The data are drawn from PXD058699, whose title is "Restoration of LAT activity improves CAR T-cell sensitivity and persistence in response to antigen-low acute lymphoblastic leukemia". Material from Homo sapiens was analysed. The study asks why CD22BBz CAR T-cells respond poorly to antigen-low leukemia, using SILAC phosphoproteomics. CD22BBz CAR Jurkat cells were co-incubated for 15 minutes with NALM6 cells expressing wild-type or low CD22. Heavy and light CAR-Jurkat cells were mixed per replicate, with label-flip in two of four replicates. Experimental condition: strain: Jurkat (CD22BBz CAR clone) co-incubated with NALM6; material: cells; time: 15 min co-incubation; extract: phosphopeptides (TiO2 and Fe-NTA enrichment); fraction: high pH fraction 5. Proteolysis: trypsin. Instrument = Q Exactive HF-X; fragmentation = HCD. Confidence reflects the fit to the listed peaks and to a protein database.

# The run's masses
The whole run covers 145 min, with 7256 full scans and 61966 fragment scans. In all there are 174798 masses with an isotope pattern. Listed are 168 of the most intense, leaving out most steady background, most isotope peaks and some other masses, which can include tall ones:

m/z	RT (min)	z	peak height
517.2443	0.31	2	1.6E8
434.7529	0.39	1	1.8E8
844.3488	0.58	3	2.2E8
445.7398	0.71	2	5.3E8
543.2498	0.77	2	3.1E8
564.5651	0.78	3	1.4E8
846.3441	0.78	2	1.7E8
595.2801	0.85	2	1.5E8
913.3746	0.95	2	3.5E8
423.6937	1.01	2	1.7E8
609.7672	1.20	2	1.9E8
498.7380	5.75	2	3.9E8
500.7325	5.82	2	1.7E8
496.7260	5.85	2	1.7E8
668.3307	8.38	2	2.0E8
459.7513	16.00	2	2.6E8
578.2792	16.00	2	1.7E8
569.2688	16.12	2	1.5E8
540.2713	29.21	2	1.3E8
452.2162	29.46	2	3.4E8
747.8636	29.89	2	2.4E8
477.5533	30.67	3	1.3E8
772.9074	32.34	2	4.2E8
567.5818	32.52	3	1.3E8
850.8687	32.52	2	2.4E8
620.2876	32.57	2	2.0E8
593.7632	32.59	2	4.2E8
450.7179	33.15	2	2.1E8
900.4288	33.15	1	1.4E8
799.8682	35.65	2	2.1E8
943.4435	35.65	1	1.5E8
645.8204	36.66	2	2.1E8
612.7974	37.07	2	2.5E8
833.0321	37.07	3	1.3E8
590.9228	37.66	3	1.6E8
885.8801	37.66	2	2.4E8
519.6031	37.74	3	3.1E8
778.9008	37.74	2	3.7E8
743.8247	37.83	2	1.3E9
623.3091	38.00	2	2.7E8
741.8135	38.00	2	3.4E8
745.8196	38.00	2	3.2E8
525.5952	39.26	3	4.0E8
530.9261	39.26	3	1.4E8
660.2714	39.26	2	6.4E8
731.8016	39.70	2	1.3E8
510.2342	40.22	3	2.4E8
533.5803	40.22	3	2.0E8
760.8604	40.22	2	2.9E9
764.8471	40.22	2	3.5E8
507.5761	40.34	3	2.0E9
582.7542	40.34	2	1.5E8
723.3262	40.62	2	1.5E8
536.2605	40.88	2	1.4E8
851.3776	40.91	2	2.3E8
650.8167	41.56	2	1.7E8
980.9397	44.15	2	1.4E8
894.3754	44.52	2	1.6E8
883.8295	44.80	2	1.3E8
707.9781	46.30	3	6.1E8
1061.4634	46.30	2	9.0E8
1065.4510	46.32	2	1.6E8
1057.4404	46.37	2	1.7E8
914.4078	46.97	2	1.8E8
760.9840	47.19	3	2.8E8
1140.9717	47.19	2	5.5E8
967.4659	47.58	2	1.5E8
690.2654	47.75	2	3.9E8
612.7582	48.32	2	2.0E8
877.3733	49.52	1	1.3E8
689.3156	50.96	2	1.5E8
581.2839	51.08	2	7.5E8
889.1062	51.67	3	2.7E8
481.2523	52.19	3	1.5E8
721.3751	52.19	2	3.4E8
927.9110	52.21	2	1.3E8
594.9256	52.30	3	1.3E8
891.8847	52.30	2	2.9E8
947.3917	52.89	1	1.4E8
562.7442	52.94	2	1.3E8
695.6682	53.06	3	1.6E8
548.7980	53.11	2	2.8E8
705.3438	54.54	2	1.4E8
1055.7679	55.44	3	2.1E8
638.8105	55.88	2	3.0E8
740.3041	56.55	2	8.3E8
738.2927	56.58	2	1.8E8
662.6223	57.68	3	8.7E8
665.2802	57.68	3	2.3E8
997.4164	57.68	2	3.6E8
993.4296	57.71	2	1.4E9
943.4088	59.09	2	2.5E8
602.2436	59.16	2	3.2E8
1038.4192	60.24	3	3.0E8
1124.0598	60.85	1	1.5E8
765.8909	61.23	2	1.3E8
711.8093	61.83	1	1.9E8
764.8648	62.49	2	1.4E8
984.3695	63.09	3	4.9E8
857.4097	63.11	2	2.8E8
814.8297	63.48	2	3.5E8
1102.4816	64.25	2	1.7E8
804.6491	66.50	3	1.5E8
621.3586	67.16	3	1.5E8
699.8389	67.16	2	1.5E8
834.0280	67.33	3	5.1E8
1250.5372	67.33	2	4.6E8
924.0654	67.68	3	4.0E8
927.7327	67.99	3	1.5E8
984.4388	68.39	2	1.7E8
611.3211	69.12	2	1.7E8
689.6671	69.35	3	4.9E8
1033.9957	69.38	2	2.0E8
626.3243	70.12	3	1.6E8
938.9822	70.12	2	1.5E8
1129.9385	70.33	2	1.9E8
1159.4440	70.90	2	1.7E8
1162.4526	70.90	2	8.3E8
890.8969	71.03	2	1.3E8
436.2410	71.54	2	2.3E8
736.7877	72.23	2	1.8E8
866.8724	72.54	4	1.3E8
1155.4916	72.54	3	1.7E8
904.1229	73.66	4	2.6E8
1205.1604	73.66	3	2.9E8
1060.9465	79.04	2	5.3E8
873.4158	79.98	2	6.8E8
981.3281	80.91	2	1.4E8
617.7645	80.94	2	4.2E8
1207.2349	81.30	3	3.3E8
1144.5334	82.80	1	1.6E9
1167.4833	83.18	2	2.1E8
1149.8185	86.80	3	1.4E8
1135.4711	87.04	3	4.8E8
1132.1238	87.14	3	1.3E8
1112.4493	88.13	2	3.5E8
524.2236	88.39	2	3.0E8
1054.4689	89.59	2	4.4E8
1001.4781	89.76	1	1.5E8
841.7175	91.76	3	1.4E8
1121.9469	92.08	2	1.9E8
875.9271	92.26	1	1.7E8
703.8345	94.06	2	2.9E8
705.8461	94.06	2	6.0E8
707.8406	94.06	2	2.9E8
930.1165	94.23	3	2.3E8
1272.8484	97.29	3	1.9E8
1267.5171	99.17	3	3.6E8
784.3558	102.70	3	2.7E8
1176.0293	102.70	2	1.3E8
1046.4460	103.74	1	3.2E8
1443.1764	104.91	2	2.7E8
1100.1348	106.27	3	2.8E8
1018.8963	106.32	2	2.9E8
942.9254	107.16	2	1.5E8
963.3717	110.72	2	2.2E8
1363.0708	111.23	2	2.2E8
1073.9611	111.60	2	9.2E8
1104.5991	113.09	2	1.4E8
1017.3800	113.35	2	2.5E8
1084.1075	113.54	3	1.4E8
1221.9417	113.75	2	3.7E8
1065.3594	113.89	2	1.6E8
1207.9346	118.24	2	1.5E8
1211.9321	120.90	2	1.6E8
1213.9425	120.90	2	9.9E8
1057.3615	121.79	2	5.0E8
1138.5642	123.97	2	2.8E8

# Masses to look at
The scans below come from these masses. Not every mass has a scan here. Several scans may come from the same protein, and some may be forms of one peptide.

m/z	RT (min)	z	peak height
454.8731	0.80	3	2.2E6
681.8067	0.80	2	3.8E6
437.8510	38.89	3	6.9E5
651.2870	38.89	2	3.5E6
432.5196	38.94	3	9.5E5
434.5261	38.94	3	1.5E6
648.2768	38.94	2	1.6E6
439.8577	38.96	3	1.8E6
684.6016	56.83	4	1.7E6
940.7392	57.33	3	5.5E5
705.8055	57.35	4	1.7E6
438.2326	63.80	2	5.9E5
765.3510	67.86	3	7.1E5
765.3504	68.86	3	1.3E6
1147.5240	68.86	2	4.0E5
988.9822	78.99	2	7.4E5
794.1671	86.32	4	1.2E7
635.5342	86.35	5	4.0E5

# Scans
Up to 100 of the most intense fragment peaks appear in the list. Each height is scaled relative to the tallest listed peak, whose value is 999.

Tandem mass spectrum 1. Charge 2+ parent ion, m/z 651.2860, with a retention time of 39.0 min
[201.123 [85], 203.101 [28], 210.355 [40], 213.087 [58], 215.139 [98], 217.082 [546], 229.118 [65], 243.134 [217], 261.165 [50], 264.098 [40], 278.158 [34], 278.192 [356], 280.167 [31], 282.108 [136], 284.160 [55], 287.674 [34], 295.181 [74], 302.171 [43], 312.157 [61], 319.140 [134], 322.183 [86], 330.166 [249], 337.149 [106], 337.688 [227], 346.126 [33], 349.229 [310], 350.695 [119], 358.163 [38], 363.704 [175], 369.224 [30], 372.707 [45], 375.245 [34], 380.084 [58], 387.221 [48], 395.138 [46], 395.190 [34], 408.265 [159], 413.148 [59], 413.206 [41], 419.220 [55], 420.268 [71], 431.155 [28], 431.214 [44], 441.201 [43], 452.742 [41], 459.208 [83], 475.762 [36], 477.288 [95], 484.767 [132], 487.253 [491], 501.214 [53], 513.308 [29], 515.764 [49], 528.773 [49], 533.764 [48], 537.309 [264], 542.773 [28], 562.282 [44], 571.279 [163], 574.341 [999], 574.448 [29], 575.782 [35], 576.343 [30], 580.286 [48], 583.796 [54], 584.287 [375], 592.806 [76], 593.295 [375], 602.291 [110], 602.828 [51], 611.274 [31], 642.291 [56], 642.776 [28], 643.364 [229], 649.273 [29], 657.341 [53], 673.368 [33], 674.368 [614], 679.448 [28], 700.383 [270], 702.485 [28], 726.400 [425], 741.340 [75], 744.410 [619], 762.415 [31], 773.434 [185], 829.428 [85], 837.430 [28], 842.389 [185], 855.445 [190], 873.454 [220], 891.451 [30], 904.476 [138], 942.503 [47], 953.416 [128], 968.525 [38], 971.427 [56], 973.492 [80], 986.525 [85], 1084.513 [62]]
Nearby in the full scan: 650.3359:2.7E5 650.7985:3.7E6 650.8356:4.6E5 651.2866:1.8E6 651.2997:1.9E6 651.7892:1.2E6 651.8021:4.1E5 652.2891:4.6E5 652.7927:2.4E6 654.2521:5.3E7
Peptide call: ETS(ph)MVHELNR(+6) (0.98)
From: Protein transport protein Sec61 subunit alpha isoform 1 (SEC61A1, P61619)
Fragment matches: {"a2": 203.101, "b2-H2O": 213.087, "y2-NH3": 278.158, "y2": 295.181, "y5(2+)": 337.688, "b3-H2O": 380.084, "y6(2+)": 387.221, "y3": 408.265, "b4-H3PO4": 431.155, "y7(2+)": 452.742, "y8-H3PO4(2+)": 487.253, "y4": 537.309, "p-H3PO4(2+)": 602.291, "p-NH3(2+)": 642.776, "y5-NH3": 657.341, "y5": 674.368, "y6": 773.434, "y7": 904.476, "y8-H3PO4": 973.492}

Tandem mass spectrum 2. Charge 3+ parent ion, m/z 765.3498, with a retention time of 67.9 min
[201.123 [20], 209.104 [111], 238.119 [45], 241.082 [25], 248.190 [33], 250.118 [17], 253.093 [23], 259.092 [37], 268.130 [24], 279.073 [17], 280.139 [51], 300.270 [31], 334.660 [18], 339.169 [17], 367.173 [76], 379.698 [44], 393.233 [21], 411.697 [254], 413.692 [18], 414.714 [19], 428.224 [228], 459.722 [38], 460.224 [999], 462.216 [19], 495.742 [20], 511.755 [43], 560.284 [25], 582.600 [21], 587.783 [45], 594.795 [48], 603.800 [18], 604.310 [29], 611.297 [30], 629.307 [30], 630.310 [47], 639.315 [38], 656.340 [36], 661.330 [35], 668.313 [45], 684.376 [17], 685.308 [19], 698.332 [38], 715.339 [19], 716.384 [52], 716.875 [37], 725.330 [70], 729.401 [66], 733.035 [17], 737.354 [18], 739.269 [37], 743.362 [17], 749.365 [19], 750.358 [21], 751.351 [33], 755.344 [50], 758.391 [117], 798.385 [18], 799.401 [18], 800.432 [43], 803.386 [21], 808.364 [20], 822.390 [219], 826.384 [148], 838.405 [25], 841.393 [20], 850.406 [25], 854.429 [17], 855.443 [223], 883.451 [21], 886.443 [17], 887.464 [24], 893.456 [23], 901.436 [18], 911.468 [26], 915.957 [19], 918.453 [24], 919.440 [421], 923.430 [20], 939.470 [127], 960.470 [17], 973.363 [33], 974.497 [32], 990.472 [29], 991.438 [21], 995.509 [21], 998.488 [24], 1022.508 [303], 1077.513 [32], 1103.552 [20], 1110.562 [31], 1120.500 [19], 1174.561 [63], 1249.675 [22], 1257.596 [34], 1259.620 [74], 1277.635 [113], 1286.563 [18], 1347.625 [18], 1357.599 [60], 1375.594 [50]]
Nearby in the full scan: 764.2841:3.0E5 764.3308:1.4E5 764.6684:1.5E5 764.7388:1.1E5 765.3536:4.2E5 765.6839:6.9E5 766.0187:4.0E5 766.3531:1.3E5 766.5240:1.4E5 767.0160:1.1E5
Peptide call: AHASPFSGALT(ph)PSAPPGPEM(ox)NR(+6) (0.99)
From: Protein transport protein Sec16A (SEC16A, O15027)
Fragment matches: {"b2": 209.104, "internal T(ph)P": 279.073, "b3": 280.139, "y5(2+)": 334.660, "b4": 367.173, "y7-CH4SO(2+)": 379.698, "y7(2+)": 411.697, "b9(2+)": 413.692, "y8-CH4SO(2+)": 428.224, "y8(2+)": 460.224, "y9(2+)": 495.742, "b11-H3PO4(2+)": 511.755, "b12-H3PO4(2+)": 560.284, "y11(2+)": 587.783, "b13-H3PO4(2+)": 603.800, "y5-CH4SO": 604.310, "b6": 611.297, "y12-H3PO4(2+)": 629.307, "b14-H3PO4(2+)": 639.315, "y5": 668.313, "b7": 698.332, "y6": 725.330, "b8": 755.344, "y7-CH4SO": 758.391, "a9": 798.385, "b9-H2O": 808.364, "y7": 822.390, "b9": 826.384, "y8-CH4SO": 855.443, "y8-H2O": 901.436, "a10": 911.468, "y8": 919.440, "b10": 939.470, "y9": 990.472, "b20-H2O(2+)": 991.438, "b11-H3PO4": 1022.508, "y10": 1077.513, "y11-CH4SO": 1110.562, "b11": 1120.500, "y11": 1174.561, "y12-H3PO4": 1257.596, "b14-H3PO4": 1277.635, "b13-H2O": 1286.563, "b14-H2O": 1357.599, "b14": 1375.594}

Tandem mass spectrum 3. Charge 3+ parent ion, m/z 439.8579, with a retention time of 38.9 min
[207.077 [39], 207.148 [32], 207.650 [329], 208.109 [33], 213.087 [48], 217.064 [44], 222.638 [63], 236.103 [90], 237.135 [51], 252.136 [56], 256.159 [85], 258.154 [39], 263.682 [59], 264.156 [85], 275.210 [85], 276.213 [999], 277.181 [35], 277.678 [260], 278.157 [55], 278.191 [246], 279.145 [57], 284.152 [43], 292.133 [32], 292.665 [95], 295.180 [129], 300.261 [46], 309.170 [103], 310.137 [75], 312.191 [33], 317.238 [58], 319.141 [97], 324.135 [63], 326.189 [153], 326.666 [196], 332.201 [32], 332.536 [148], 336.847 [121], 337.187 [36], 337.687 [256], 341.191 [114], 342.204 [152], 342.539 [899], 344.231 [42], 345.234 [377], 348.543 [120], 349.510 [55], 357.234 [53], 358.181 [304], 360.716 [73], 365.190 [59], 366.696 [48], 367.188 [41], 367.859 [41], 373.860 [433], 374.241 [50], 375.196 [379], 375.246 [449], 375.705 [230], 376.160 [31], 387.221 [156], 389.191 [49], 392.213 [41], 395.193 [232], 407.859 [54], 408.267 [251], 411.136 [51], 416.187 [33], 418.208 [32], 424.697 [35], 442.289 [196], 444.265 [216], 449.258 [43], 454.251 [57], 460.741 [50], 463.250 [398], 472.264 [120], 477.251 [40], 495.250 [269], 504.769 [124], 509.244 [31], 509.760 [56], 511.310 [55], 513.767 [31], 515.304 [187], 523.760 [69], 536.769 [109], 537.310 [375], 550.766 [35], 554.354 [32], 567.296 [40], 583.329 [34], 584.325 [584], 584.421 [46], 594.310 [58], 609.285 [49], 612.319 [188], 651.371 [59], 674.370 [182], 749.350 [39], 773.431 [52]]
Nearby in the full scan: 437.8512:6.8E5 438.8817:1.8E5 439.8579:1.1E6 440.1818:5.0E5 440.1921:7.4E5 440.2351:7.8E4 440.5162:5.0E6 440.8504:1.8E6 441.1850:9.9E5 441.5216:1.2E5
Compared with scan 1, this peptide measures about 15.99 Da heavier. Shared peaks include scan 1's y2, y3, y4, y5, y5(2+), y6 and y6(2+). Moved by the same mass, divided by the ion's charge: that scan's y7(2+) to 460.741.
Peptide call: ETS(ph)M(ox)VHELNR(+6) (0.85); or ET(ph)SM(ox)VHELNR(+6) (0.05)
From: Protein transport protein Sec61 subunit alpha isoform 1 (SEC61A1, P61619)
Fragment matches for the leading candidate: {"b2-H2O": 213.087, "y2-NH3": 278.157, "y2": 295.180, "y5(2+)": 337.687, "y6(2+)": 387.221, "y3": 408.267, "y7(2+)": 460.741, "y8-H3PO4(2+)": 495.250, "y4": 537.310, "y5": 674.370, "y6": 773.431}

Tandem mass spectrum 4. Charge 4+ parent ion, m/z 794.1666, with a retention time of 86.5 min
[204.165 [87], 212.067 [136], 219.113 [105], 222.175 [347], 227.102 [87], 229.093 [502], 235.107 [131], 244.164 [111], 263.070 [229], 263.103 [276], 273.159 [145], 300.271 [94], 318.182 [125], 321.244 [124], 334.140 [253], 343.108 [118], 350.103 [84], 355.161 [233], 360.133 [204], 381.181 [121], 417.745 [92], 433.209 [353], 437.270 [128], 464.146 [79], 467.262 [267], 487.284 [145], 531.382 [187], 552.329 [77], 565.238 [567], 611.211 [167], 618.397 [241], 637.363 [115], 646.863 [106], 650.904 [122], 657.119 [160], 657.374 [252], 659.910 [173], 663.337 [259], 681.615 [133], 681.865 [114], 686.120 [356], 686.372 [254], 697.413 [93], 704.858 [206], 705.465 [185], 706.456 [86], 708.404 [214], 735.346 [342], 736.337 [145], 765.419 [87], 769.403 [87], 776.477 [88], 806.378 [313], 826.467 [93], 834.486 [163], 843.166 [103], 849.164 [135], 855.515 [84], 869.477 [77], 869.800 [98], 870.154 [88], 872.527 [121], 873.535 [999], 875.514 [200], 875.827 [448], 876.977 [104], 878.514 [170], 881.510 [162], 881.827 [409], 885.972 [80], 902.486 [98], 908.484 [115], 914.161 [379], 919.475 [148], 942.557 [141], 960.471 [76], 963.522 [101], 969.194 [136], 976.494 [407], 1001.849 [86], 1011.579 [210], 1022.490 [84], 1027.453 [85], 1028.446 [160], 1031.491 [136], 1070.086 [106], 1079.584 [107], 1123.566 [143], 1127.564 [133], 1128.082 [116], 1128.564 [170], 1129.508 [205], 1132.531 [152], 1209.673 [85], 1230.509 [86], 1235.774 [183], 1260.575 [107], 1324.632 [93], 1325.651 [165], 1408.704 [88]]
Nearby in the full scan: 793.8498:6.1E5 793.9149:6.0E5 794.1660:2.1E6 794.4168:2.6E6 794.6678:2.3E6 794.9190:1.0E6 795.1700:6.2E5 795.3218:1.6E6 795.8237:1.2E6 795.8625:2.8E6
Peptide call: VAFDPEQK(+4)PLHGVLK(+4)T(ph)PTSS(ph)PASSPLVAK(+4) (0.90); or VAFDPEQK(+4)PLHGVLK(+4)T(ph)PTS(ph)SPASSPLVAK(+4) (0.05)
From: Ribosomal RNA processing protein 1 homolog B (RRP1B, Q14684)
Fragment matches for the leading candidate: {"y2-H2O": 204.165, "y2": 222.175, "b3": 318.182, "y3": 321.244, "internal AFD": 334.140, "internal PEQ": 355.161, "b4": 433.209, "y9(2+)": 437.270, "internal PEQK(+4)": 487.284, "y5": 531.382, "y13(2+)": 663.337, "internal PEQK(+4)PL": 697.413, "y14-H3PO4(2+)": 704.858, "y28(4+)": 769.403, "y8": 776.477, "b15(2+)": 834.486, "y9-H2O": 855.515, "y9": 873.535, "b8": 919.475, "y10-H3PO4": 942.557, "y27(3+)": 1001.849, "y11": 1127.564, "y21(2+)": 1128.082, "y11 13C": 1128.564, "y13": 1325.651, "y14-H3PO4": 1408.704}

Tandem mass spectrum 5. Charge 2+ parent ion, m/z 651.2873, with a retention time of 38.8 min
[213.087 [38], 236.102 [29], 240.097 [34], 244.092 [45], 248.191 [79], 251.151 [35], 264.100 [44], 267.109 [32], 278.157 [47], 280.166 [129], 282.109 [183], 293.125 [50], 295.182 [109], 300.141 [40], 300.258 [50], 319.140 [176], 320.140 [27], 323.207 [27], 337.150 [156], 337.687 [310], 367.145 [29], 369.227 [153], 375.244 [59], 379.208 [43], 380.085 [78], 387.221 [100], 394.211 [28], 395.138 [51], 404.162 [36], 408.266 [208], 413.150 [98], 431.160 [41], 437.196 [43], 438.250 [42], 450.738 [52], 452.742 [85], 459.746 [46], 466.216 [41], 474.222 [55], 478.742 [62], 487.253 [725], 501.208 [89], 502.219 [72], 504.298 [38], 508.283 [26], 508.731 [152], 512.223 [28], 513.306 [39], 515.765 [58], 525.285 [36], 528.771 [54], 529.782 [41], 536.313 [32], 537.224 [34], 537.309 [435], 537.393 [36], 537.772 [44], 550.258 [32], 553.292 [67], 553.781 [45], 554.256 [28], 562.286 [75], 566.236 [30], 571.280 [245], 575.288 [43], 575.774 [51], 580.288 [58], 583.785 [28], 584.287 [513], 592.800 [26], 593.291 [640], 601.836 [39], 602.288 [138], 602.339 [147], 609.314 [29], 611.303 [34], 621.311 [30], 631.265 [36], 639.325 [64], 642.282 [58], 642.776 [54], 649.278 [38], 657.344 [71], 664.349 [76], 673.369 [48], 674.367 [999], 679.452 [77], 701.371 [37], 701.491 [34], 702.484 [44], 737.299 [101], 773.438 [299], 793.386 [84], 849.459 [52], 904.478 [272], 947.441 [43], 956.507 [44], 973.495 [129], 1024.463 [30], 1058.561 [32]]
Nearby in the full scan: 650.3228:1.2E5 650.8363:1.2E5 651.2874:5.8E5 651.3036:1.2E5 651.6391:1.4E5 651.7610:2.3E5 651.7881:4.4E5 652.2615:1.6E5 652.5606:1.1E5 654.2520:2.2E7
Same precursor as scan 1 and at about the same time. The peaks in common include scan 1's y3, y4, y5, y5(2+), y6, y6(2+), y7 and y7(2+).
Peptide call: ETS(ph)MVHELNR(+6) (0.99)
From: Protein transport protein Sec61 subunit alpha isoform 1 (SEC61A1, P61619)
Fragment matches: {"b2-H2O": 213.087, "internal HE": 267.109, "y2-NH3": 278.157, "y2": 295.182, "y5(2+)": 337.687, "b3-H2O": 380.085, "y6(2+)": 387.221, "y3": 408.266, "b4-H3PO4": 431.160, "y7(2+)": 452.742, "y8-H3PO4(2+)": 487.253, "y4": 537.309, "y9-H3PO4(2+)": 537.772, "p-H2O(2+)": 642.282, "p-NH3(2+)": 642.776, "y5-NH3": 657.344, "y5": 674.367, "y6": 773.438, "y7": 904.478, "y8-H3PO4": 973.495}

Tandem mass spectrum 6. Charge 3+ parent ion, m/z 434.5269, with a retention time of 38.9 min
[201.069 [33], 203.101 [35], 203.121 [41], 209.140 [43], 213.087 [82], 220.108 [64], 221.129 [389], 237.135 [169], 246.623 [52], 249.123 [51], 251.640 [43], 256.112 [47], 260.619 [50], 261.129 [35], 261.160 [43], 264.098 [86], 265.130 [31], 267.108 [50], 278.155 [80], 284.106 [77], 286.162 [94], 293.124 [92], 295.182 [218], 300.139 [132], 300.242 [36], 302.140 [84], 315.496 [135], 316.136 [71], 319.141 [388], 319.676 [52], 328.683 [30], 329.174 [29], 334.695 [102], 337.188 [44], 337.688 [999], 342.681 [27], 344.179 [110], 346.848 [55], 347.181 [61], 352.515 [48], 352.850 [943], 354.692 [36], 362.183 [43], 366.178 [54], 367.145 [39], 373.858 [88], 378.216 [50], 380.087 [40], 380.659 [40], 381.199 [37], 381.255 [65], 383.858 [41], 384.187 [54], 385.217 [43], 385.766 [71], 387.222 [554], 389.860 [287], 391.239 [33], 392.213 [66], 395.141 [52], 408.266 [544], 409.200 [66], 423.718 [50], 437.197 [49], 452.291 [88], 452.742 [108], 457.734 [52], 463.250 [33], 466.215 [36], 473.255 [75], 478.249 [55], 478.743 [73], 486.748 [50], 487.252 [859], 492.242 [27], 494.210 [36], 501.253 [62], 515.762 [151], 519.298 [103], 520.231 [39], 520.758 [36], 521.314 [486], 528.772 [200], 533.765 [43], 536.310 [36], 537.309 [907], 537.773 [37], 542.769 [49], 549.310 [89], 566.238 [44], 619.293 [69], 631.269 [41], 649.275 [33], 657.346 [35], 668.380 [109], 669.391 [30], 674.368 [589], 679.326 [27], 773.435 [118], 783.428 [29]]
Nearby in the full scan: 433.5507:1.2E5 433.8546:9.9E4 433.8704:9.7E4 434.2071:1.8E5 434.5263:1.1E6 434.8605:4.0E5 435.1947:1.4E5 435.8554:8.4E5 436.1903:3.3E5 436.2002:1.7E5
The same neutral mass as scan 5, in a different charge state and at about the same time. Shared peaks include that scan's y2, y3, y4, y5, y5(2+), y6, y6(2+) and y7(2+).
Peptide call: ETS(ph)MVHELNR(+6) (0.95)
From: Protein transport protein Sec61 subunit alpha isoform 1 (SEC61A1, P61619)
Fragment matches: {"a2": 203.101, "internal VH-CO": 209.140, "b2-H2O": 213.087, "internal VH": 237.135, "internal HE": 267.108, "y2-NH3": 278.155, "y2": 295.182, "y5-H2O(2+)": 328.683, "y5-NH3(2+)": 329.174, "y5(2+)": 337.688, "internal VHE": 366.178, "y6-H2O(2+)": 378.216, "b3-H2O": 380.087, "y6(2+)": 387.222, "y3-NH3": 391.239, "y3": 408.266, "y7(2+)": 452.742, "y8-H3PO4(2+)": 487.252, "y4-H2O": 519.298, "y4": 537.309, "y9-H3PO4(2+)": 537.773, "y5-NH3": 657.346, "y5": 674.368, "y6": 773.435}

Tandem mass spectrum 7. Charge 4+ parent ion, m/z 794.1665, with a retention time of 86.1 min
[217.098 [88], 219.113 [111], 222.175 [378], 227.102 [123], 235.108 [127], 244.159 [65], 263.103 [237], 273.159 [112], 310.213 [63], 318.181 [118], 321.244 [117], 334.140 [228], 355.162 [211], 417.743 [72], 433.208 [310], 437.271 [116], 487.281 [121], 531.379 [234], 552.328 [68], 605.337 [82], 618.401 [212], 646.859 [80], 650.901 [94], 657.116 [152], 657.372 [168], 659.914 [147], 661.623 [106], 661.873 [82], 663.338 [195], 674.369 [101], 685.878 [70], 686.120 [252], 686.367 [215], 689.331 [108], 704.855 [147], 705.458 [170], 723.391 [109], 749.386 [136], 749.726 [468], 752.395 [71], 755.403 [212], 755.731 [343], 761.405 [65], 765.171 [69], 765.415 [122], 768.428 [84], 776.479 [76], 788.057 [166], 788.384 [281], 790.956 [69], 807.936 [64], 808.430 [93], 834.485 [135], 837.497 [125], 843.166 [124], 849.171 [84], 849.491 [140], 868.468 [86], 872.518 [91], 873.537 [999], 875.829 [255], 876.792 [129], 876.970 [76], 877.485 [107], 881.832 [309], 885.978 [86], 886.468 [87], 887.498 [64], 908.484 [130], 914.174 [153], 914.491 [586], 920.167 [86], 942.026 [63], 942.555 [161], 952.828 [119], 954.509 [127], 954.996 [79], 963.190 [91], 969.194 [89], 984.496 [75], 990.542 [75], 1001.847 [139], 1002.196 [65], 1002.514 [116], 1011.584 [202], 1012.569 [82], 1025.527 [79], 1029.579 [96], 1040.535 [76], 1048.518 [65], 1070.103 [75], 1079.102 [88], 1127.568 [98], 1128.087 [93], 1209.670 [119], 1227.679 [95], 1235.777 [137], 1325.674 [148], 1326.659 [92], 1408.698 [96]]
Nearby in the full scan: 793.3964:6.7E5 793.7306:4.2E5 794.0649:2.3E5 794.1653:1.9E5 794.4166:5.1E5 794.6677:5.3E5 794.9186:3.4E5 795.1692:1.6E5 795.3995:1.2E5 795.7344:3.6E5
Same precursor as scan 4 and at about the same time. Recurring here: that scan's y8, y9, y9(2+), y11, y13, y13(2+), y21(2+) and y27(3+).
Peptide call: VAFDPEQK(+4)PLHGVLK(+4)T(ph)PTSS(ph)PASSPLVAK(+4) (0.95)
From: Ribosomal RNA processing protein 1 homolog B (RRP1B, Q14684)
Fragment matches: {"y2": 222.175, "internal PLV": 310.213, "b3": 318.181, "y3": 321.244, "internal AFD": 334.140, "internal PEQ": 355.162, "b4": 433.208, "y9(2+)": 437.271, "internal PEQK(+4)": 487.281, "y5": 531.379, "y13(2+)": 663.338, "y14-H3PO4(2+)": 704.855, "y21(3+)": 752.395, "b14(2+)": 768.428, "y8": 776.479, "b15(2+)": 834.485, "y9": 873.537, "y25(3+)": 914.491, "y10-H3PO4": 942.555, "y26(3+)": 952.828, "y27(3+)": 1001.847, "y28(3+)": 1025.527, "y11-H3PO4": 1029.579, "y10": 1040.535, "y21-H3PO4(2+)": 1079.102, "y11": 1127.568, "y21(2+)": 1128.087, "y13-H3PO4": 1227.679, "y13": 1325.674, "y14-H3PO4": 1408.698}

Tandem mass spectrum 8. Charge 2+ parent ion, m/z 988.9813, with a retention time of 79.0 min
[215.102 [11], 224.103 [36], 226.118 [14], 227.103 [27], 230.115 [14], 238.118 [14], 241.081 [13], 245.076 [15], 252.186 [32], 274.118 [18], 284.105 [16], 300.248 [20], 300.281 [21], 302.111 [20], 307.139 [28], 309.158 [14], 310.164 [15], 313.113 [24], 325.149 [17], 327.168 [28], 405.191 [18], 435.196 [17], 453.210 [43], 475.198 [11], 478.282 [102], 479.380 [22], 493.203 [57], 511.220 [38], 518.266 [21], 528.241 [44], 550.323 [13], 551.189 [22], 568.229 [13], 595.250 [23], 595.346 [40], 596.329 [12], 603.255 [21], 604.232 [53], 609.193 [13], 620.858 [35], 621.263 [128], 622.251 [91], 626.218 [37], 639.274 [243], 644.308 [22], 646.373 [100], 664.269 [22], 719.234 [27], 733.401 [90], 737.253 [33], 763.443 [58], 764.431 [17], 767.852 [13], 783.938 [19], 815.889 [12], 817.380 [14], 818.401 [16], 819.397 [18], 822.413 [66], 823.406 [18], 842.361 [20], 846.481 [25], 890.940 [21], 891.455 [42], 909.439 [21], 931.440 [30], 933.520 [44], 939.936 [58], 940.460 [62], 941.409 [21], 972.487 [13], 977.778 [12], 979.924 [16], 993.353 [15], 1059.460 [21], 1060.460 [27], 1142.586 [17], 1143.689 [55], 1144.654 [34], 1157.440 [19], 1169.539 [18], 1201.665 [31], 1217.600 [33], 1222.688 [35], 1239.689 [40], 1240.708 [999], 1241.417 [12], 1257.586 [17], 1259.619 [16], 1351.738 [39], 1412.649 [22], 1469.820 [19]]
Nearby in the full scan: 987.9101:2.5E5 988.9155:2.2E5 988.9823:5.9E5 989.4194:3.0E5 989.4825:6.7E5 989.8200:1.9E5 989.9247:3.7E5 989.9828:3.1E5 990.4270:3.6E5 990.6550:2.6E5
Peptide call: ADS(ph)GPTQPPLSLSPAPETK(+4) (0.99)
From: Protein transport protein Sec16A (SEC16A, O15027)
Fragment matches: {"internal QP": 226.118, "internal PE": 227.103, "internal TQ": 230.115, "y2": 252.186, "internal PTQ-H2O": 309.158, "b4-H3PO4": 313.113, "internal PTQ": 327.168, "y4": 478.282, "b6-H3PO4": 511.220, "internal PPLSLS": 595.346, "b6": 609.193, "y12(2+)": 620.858, "b7-H3PO4": 639.274, "y6": 646.373, "b7-H2O": 719.234, "y7": 733.401, "b7": 737.253, "y15(2+)": 783.938, "y8": 846.481, "y9": 933.520, "y12-H2O": 1222.688, "y12": 1240.708, "y13-NH3": 1351.738, "y14": 1469.820}

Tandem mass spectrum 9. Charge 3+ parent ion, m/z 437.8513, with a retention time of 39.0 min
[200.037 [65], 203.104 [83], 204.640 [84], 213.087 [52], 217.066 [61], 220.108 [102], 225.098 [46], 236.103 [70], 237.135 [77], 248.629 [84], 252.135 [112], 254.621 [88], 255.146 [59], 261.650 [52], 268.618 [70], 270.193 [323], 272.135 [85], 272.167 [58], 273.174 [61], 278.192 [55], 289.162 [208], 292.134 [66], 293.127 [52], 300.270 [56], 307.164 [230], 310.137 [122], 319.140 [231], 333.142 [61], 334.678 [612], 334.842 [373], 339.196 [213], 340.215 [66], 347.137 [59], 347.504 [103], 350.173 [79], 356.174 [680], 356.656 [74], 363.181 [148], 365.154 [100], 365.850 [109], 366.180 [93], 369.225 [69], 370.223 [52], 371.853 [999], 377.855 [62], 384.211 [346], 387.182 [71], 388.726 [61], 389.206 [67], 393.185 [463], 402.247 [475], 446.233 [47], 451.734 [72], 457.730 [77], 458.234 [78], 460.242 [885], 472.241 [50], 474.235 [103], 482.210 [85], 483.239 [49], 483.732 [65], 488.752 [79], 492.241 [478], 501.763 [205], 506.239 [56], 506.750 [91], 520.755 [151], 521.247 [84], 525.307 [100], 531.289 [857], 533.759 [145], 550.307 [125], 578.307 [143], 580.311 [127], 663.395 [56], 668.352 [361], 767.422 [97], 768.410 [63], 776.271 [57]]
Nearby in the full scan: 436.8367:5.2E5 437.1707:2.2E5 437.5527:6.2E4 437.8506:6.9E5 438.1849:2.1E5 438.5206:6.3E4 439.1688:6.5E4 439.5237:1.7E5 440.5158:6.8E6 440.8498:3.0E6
Relative to scan 3, this peptide measures about 6.02 Da lighter. Moved by the same mass, divided by the ion's charge: that scan's y2 to 289.162, y3 to 402.247, y4 to 531.289, y5 to 668.352, y5(2+) to 334.678.
Peptide call: ETS(ph)M(ox)VHELNR (0.95); or ET(ph)SM(ox)VHELNR (0.05)
From: Protein transport protein Sec61 subunit alpha isoform 1 (SEC61A1, P61619)
Fragment matches for the leading candidate: {"a2": 203.104, "b2-H2O": 213.087, "y2-NH3": 272.135, "y2": 289.162, "y5(2+)": 334.678, "internal VHE": 366.180, "y6(2+)": 384.211, "y3": 402.247, "y7(2+)": 457.730, "y7(2+) 13C": 458.234, "y8-H3PO4(2+)": 492.241, "y4": 531.289, "y5": 668.352, "y6": 767.422}

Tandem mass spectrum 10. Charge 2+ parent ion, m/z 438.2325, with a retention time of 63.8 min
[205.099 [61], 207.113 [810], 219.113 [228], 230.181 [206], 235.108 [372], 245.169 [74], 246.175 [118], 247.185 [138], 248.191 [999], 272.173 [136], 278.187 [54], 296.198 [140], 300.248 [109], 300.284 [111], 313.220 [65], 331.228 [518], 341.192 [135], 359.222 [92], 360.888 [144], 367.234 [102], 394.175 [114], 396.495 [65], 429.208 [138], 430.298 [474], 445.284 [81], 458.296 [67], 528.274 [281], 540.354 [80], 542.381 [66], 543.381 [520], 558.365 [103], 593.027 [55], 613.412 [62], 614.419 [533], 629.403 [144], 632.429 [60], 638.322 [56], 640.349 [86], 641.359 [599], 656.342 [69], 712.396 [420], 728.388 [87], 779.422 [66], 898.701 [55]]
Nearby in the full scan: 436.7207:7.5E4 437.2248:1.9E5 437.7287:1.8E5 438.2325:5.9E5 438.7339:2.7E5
Peptide call: none found

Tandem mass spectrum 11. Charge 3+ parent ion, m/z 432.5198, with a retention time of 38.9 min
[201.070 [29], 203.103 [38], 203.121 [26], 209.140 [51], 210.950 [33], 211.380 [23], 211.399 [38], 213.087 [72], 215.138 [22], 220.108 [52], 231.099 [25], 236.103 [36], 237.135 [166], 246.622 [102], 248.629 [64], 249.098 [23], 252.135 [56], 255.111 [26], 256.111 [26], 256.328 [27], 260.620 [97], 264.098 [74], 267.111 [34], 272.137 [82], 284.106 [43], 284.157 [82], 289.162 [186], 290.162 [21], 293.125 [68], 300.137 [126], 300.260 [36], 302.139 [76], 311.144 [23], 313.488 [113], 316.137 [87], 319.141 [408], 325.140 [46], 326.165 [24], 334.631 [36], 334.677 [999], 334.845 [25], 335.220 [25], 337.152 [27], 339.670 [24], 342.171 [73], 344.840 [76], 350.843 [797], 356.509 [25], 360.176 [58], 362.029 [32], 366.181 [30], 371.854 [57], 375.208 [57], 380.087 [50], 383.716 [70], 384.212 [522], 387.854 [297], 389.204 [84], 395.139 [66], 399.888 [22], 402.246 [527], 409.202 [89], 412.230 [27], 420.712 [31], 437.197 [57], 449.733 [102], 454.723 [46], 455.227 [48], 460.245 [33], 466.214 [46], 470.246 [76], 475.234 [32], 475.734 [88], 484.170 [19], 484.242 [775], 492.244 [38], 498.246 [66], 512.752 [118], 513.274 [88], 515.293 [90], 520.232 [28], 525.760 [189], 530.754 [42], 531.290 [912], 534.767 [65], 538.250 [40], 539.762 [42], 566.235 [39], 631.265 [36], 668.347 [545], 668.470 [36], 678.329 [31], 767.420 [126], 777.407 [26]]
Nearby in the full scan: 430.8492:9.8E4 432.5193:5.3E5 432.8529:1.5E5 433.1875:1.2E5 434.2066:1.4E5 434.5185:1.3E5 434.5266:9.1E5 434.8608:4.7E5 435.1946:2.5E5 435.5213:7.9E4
Against scan 1, this peptide measures about 6.02 Da lighter. Shifted by that mass, divided by the ion's charge: that scan's y2 to 289.162, y3 to 402.246, y4 to 531.290, y5 to 668.347, y5(2+) to 334.677.
Peptide call: ETS(ph)MVHELNR (0.98)
From: Protein transport protein Sec61 subunit alpha isoform 1 (SEC61A1, P61619)
Fragment matches: {"a2": 203.103, "internal VH-CO": 209.140, "b2-H2O": 213.087, "b2": 231.099, "internal VH": 237.135, "internal HE-H2O": 249.098, "internal HE": 267.111, "y2-NH3": 272.137, "y2": 289.162, "y5-NH3(2+)": 326.165, "y5(2+)": 334.677, "internal VHE": 366.181, "y6-H2O(2+)": 375.208, "b3-H2O": 380.087, "y6(2+)": 384.212, "y3": 402.246, "y7(2+)": 449.733, "y8-H3PO4(2+)": 484.242, "y4-H2O": 513.274, "y4": 531.290, "y9-H3PO4(2+)": 534.767, "y5": 668.347, "y6": 767.420}

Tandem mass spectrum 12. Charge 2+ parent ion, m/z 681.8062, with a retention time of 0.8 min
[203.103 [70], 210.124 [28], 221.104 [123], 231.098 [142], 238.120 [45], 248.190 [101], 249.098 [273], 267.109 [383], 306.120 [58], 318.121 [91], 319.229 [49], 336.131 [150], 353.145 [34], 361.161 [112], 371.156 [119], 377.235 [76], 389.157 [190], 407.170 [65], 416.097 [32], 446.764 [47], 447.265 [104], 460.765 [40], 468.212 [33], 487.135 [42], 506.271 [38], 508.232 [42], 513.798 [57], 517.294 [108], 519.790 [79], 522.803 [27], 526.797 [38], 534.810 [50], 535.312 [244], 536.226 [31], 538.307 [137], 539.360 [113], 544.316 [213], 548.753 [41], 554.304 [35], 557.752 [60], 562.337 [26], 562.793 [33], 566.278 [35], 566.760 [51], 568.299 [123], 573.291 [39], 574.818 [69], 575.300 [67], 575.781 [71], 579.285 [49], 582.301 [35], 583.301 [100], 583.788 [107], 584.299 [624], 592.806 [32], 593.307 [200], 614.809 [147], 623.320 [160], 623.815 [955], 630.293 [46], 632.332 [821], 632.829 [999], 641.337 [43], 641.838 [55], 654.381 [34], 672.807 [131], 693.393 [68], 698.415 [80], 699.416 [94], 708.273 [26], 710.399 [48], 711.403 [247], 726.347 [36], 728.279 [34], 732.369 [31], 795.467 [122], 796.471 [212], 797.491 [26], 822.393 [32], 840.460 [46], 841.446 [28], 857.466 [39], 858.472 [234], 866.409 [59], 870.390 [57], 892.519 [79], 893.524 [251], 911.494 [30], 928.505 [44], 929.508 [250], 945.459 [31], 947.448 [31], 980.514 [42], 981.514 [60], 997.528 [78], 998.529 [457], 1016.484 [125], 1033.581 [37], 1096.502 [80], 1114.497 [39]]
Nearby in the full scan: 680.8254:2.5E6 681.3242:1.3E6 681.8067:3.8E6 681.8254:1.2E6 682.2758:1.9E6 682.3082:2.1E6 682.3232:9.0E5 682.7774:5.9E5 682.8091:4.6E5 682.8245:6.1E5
Peptide call: EHS(ph)AFGDR(+6)PEK(+4) (0.99)
From: Protein transport protein Sec16A (SEC16A, O15027)
Fragment matches: {"b2-H2O": 249.098, "b2": 267.109, "b3-H3PO4": 336.131, "y3": 377.235, "b4-H3PO4": 407.170, "b3-H2O": 416.097, "b4-H2O": 487.135, "y4": 539.360, "y9(2+)": 548.753, "b10-H3PO4(2+)": 557.752, "y10-H3PO4(2+)": 568.299, "y5": 654.381, "p-H2O(2+)": 672.807, "y6-H2O": 693.393, "y6": 711.403, "y7-H2O": 840.460, "y7-NH3": 841.446, "y7": 858.472, "y8-H2O": 911.494, "y8": 929.508, "y9-H3PO4": 998.529, "y9": 1096.502, "b10-H3PO4": 1114.497}

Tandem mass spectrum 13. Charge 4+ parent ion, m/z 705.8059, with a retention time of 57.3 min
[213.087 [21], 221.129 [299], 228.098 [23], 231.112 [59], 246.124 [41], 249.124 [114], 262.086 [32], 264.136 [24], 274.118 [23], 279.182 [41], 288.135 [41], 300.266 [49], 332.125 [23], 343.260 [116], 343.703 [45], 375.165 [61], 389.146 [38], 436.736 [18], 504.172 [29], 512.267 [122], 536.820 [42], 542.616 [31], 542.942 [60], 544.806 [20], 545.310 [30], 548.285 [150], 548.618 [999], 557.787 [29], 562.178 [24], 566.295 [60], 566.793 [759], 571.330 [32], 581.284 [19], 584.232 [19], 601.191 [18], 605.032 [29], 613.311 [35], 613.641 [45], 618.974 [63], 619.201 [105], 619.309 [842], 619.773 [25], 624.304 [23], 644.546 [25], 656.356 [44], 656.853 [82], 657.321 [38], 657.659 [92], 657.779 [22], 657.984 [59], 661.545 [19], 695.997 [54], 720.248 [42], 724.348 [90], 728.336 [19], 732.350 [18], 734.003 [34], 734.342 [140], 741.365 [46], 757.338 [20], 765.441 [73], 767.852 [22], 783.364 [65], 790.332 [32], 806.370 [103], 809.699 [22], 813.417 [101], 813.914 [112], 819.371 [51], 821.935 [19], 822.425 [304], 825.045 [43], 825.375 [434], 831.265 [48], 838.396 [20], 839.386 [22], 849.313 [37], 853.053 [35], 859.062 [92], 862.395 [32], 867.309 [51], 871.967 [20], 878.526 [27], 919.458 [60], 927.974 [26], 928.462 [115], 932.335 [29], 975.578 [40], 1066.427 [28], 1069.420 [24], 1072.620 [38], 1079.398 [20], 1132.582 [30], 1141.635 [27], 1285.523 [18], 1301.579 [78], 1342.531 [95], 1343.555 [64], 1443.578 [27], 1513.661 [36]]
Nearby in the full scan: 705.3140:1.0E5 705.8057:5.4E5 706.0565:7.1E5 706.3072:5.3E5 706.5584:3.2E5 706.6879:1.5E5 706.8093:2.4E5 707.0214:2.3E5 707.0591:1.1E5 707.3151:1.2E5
Peptide call: FTGS(ph)FDDDPDPHR(+6)DPYGEEVDR(+6)R(+6) (0.90); or FT(ph)GSFDDDPDPHR(+6)DPYGEEVDR(+6)R(+6) (0.10)
From: Protein transport protein Sec16A (SEC16A, O15027)
Fragment matches for the leading candidate: {"internal DP": 213.087, "a2": 221.129, "b2-H2O": 231.112, "b2": 249.124, "y4(2+)": 279.182, "b3-H2O": 288.135, "y2": 343.260, "y5(2+)": 343.703, "b4-H3PO4": 375.165, "y7(2+)": 436.736, "internal DPHR(+6)": 512.267, "y13(3+)": 548.618, "y9-H2O(2+)": 557.787, "y9(2+)": 566.793, "y15(3+)": 619.309, "y10(2+)": 624.304, "y16(3+)": 657.659, "y17(3+)": 695.997, "internal PDPHR(+6)D": 724.348, "y18(3+)": 734.342, "y19(3+)": 783.364, "y13-H2O(2+)": 813.417, "y13-NH3(2+)": 813.914, "y13(2+)": 822.425, "b8-H3PO4": 867.309, "y15-H2O(2+)": 919.458, "y15(2+)": 928.462, "b10-H3PO4": 1079.398, "y9": 1132.582}

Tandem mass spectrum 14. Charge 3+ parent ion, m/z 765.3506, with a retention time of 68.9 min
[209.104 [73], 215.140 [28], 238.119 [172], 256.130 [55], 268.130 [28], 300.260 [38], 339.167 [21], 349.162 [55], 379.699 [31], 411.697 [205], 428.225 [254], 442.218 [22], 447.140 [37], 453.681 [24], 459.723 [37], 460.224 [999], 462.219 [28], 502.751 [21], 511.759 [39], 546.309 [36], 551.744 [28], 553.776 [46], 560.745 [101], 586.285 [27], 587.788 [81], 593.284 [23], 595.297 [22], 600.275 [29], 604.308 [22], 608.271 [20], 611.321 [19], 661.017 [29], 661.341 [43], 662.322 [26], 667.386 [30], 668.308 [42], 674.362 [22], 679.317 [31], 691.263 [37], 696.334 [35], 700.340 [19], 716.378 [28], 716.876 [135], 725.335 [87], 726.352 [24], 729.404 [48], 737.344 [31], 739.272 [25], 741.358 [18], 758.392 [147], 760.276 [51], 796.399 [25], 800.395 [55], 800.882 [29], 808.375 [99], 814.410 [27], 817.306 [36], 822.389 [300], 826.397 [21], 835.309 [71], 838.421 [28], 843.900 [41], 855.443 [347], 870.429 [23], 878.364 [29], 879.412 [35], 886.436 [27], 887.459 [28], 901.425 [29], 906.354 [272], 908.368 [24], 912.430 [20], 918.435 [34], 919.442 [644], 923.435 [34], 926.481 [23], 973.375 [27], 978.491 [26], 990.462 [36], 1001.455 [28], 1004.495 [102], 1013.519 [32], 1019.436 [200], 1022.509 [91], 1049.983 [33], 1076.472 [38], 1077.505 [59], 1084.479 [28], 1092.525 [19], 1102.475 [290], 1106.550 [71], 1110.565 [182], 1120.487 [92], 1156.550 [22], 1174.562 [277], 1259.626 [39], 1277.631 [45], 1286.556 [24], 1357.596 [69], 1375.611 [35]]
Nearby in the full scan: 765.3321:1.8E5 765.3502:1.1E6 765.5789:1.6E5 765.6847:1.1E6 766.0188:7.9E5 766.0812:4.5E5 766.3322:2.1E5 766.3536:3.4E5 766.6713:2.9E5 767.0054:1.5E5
Same precursor as scan 2. A modification may sit on another residue here, which would move the fragments between the two sites. The peaks in common include that scan's y6, y7, y7(2+), y8, y8(2+), y10, y11 and y11(2+).
Peptide call: AHAS(ph)PFSGALTPSAPPGPEM(ox)NR(+6) (0.99)
From: Protein transport protein Sec16A (SEC16A, O15027)
Fragment matches: {"b2": 209.104, "internal LT": 215.140, "internal PSA-H2O": 238.119, "internal PSA": 256.130, "b4-H3PO4": 349.162, "y7-CH4SO(2+)": 379.699, "y7(2+)": 411.697, "y8-CH4SO(2+)": 428.225, "y3": 442.218, "b4": 447.140, "b9(2+)": 453.681, "y8(2+)": 460.224, "b11-H3PO4(2+)": 511.759, "b11-H2O(2+)": 551.744, "b11(2+)": 560.745, "y11(2+)": 587.788, "b6-H3PO4": 593.284, "y6-CH4SO": 661.341, "y5": 668.308, "b6": 691.263, "y6": 725.335, "b8-H3PO4": 737.344, "y7-CH4SO": 758.392, "b7-H2O": 760.276, "b9-H3PO4": 808.375, "b8-H2O": 817.306, "y7": 822.389, "b8": 835.309, "y8-CH4SO": 855.443, "y8-H2O": 901.425, "b9": 906.354, "y8": 919.442, "y9-CH4SO": 926.481, "y10-CH4SO": 1013.519, "b10": 1019.436, "b11-H3PO4": 1022.509, "y10": 1077.505, "b11-H2O": 1102.475, "y11-CH4SO": 1110.565, "b11": 1120.487, "y11-H2O": 1156.550, "y11": 1174.562, "b14-H3PO4": 1277.631, "b13-H2O": 1286.556, "b14-H2O": 1357.596, "b14": 1375.611}

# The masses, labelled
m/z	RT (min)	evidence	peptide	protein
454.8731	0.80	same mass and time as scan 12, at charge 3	EHS(ph)AFGDR(+6)PEK(+4)	SEC16A
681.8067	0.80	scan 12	EHS(ph)AFGDR(+6)PEK(+4)	SEC16A
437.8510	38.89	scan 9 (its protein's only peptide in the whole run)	ETS(ph)M(ox)VHELNR (site uncertain)	SEC61A1 (rests on one peptide)
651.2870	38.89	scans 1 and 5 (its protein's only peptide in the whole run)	ETS(ph)MVHELNR(+6)	SEC61A1 (rests on one peptide)
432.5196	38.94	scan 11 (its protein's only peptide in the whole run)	ETS(ph)MVHELNR	SEC61A1 (rests on one peptide)
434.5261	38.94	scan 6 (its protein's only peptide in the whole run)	ETS(ph)MVHELNR(+6)	SEC61A1 (rests on one peptide)
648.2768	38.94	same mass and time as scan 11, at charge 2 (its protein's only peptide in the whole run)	ETS(ph)MVHELNR	SEC61A1 (rests on one peptide)
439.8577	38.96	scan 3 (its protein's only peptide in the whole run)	ETS(ph)M(ox)VHELNR(+6) (site uncertain)	SEC61A1 (rests on one peptide)
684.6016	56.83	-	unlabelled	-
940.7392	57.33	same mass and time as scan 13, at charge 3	FTGS(ph)FDDDPDPHR(+6)DPYGEEVDR(+6)R(+6) (site uncertain)	SEC16A
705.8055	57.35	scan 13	FTGS(ph)FDDDPDPHR(+6)DPYGEEVDR(+6)R(+6) (site uncertain)	SEC16A
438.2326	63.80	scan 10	unlabelled	-
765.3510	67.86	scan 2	AHASPFSGALT(ph)PSAPPGPEM(ox)NR(+6)	SEC16A
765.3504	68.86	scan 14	AHAS(ph)PFSGALTPSAPPGPEM(ox)NR(+6)	SEC16A
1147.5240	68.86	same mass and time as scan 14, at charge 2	AHAS(ph)PFSGALTPSAPPGPEM(ox)NR(+6)	SEC16A
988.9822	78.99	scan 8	ADS(ph)GPTQPPLSLSPAPETK(+4)	SEC16A
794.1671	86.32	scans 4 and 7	VAFDPEQK(+4)PLHGVLK(+4)T(ph)PTSS(ph)PASSPLVAK(+4)	RRP1B
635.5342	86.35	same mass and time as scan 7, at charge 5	VAFDPEQK(+4)PLHGVLK(+4)T(ph)PTSS(ph)PASSPLVAK(+4)	RRP1B

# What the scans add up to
- Scans 2, 8, 12, 13 and 14: 4 peptides of Protein transport protein Sec16A (SEC16A, O15027). These scans cover residues 119-140, 1303-1313, 1324-1346 and 2071-2089 of its 2357 residues.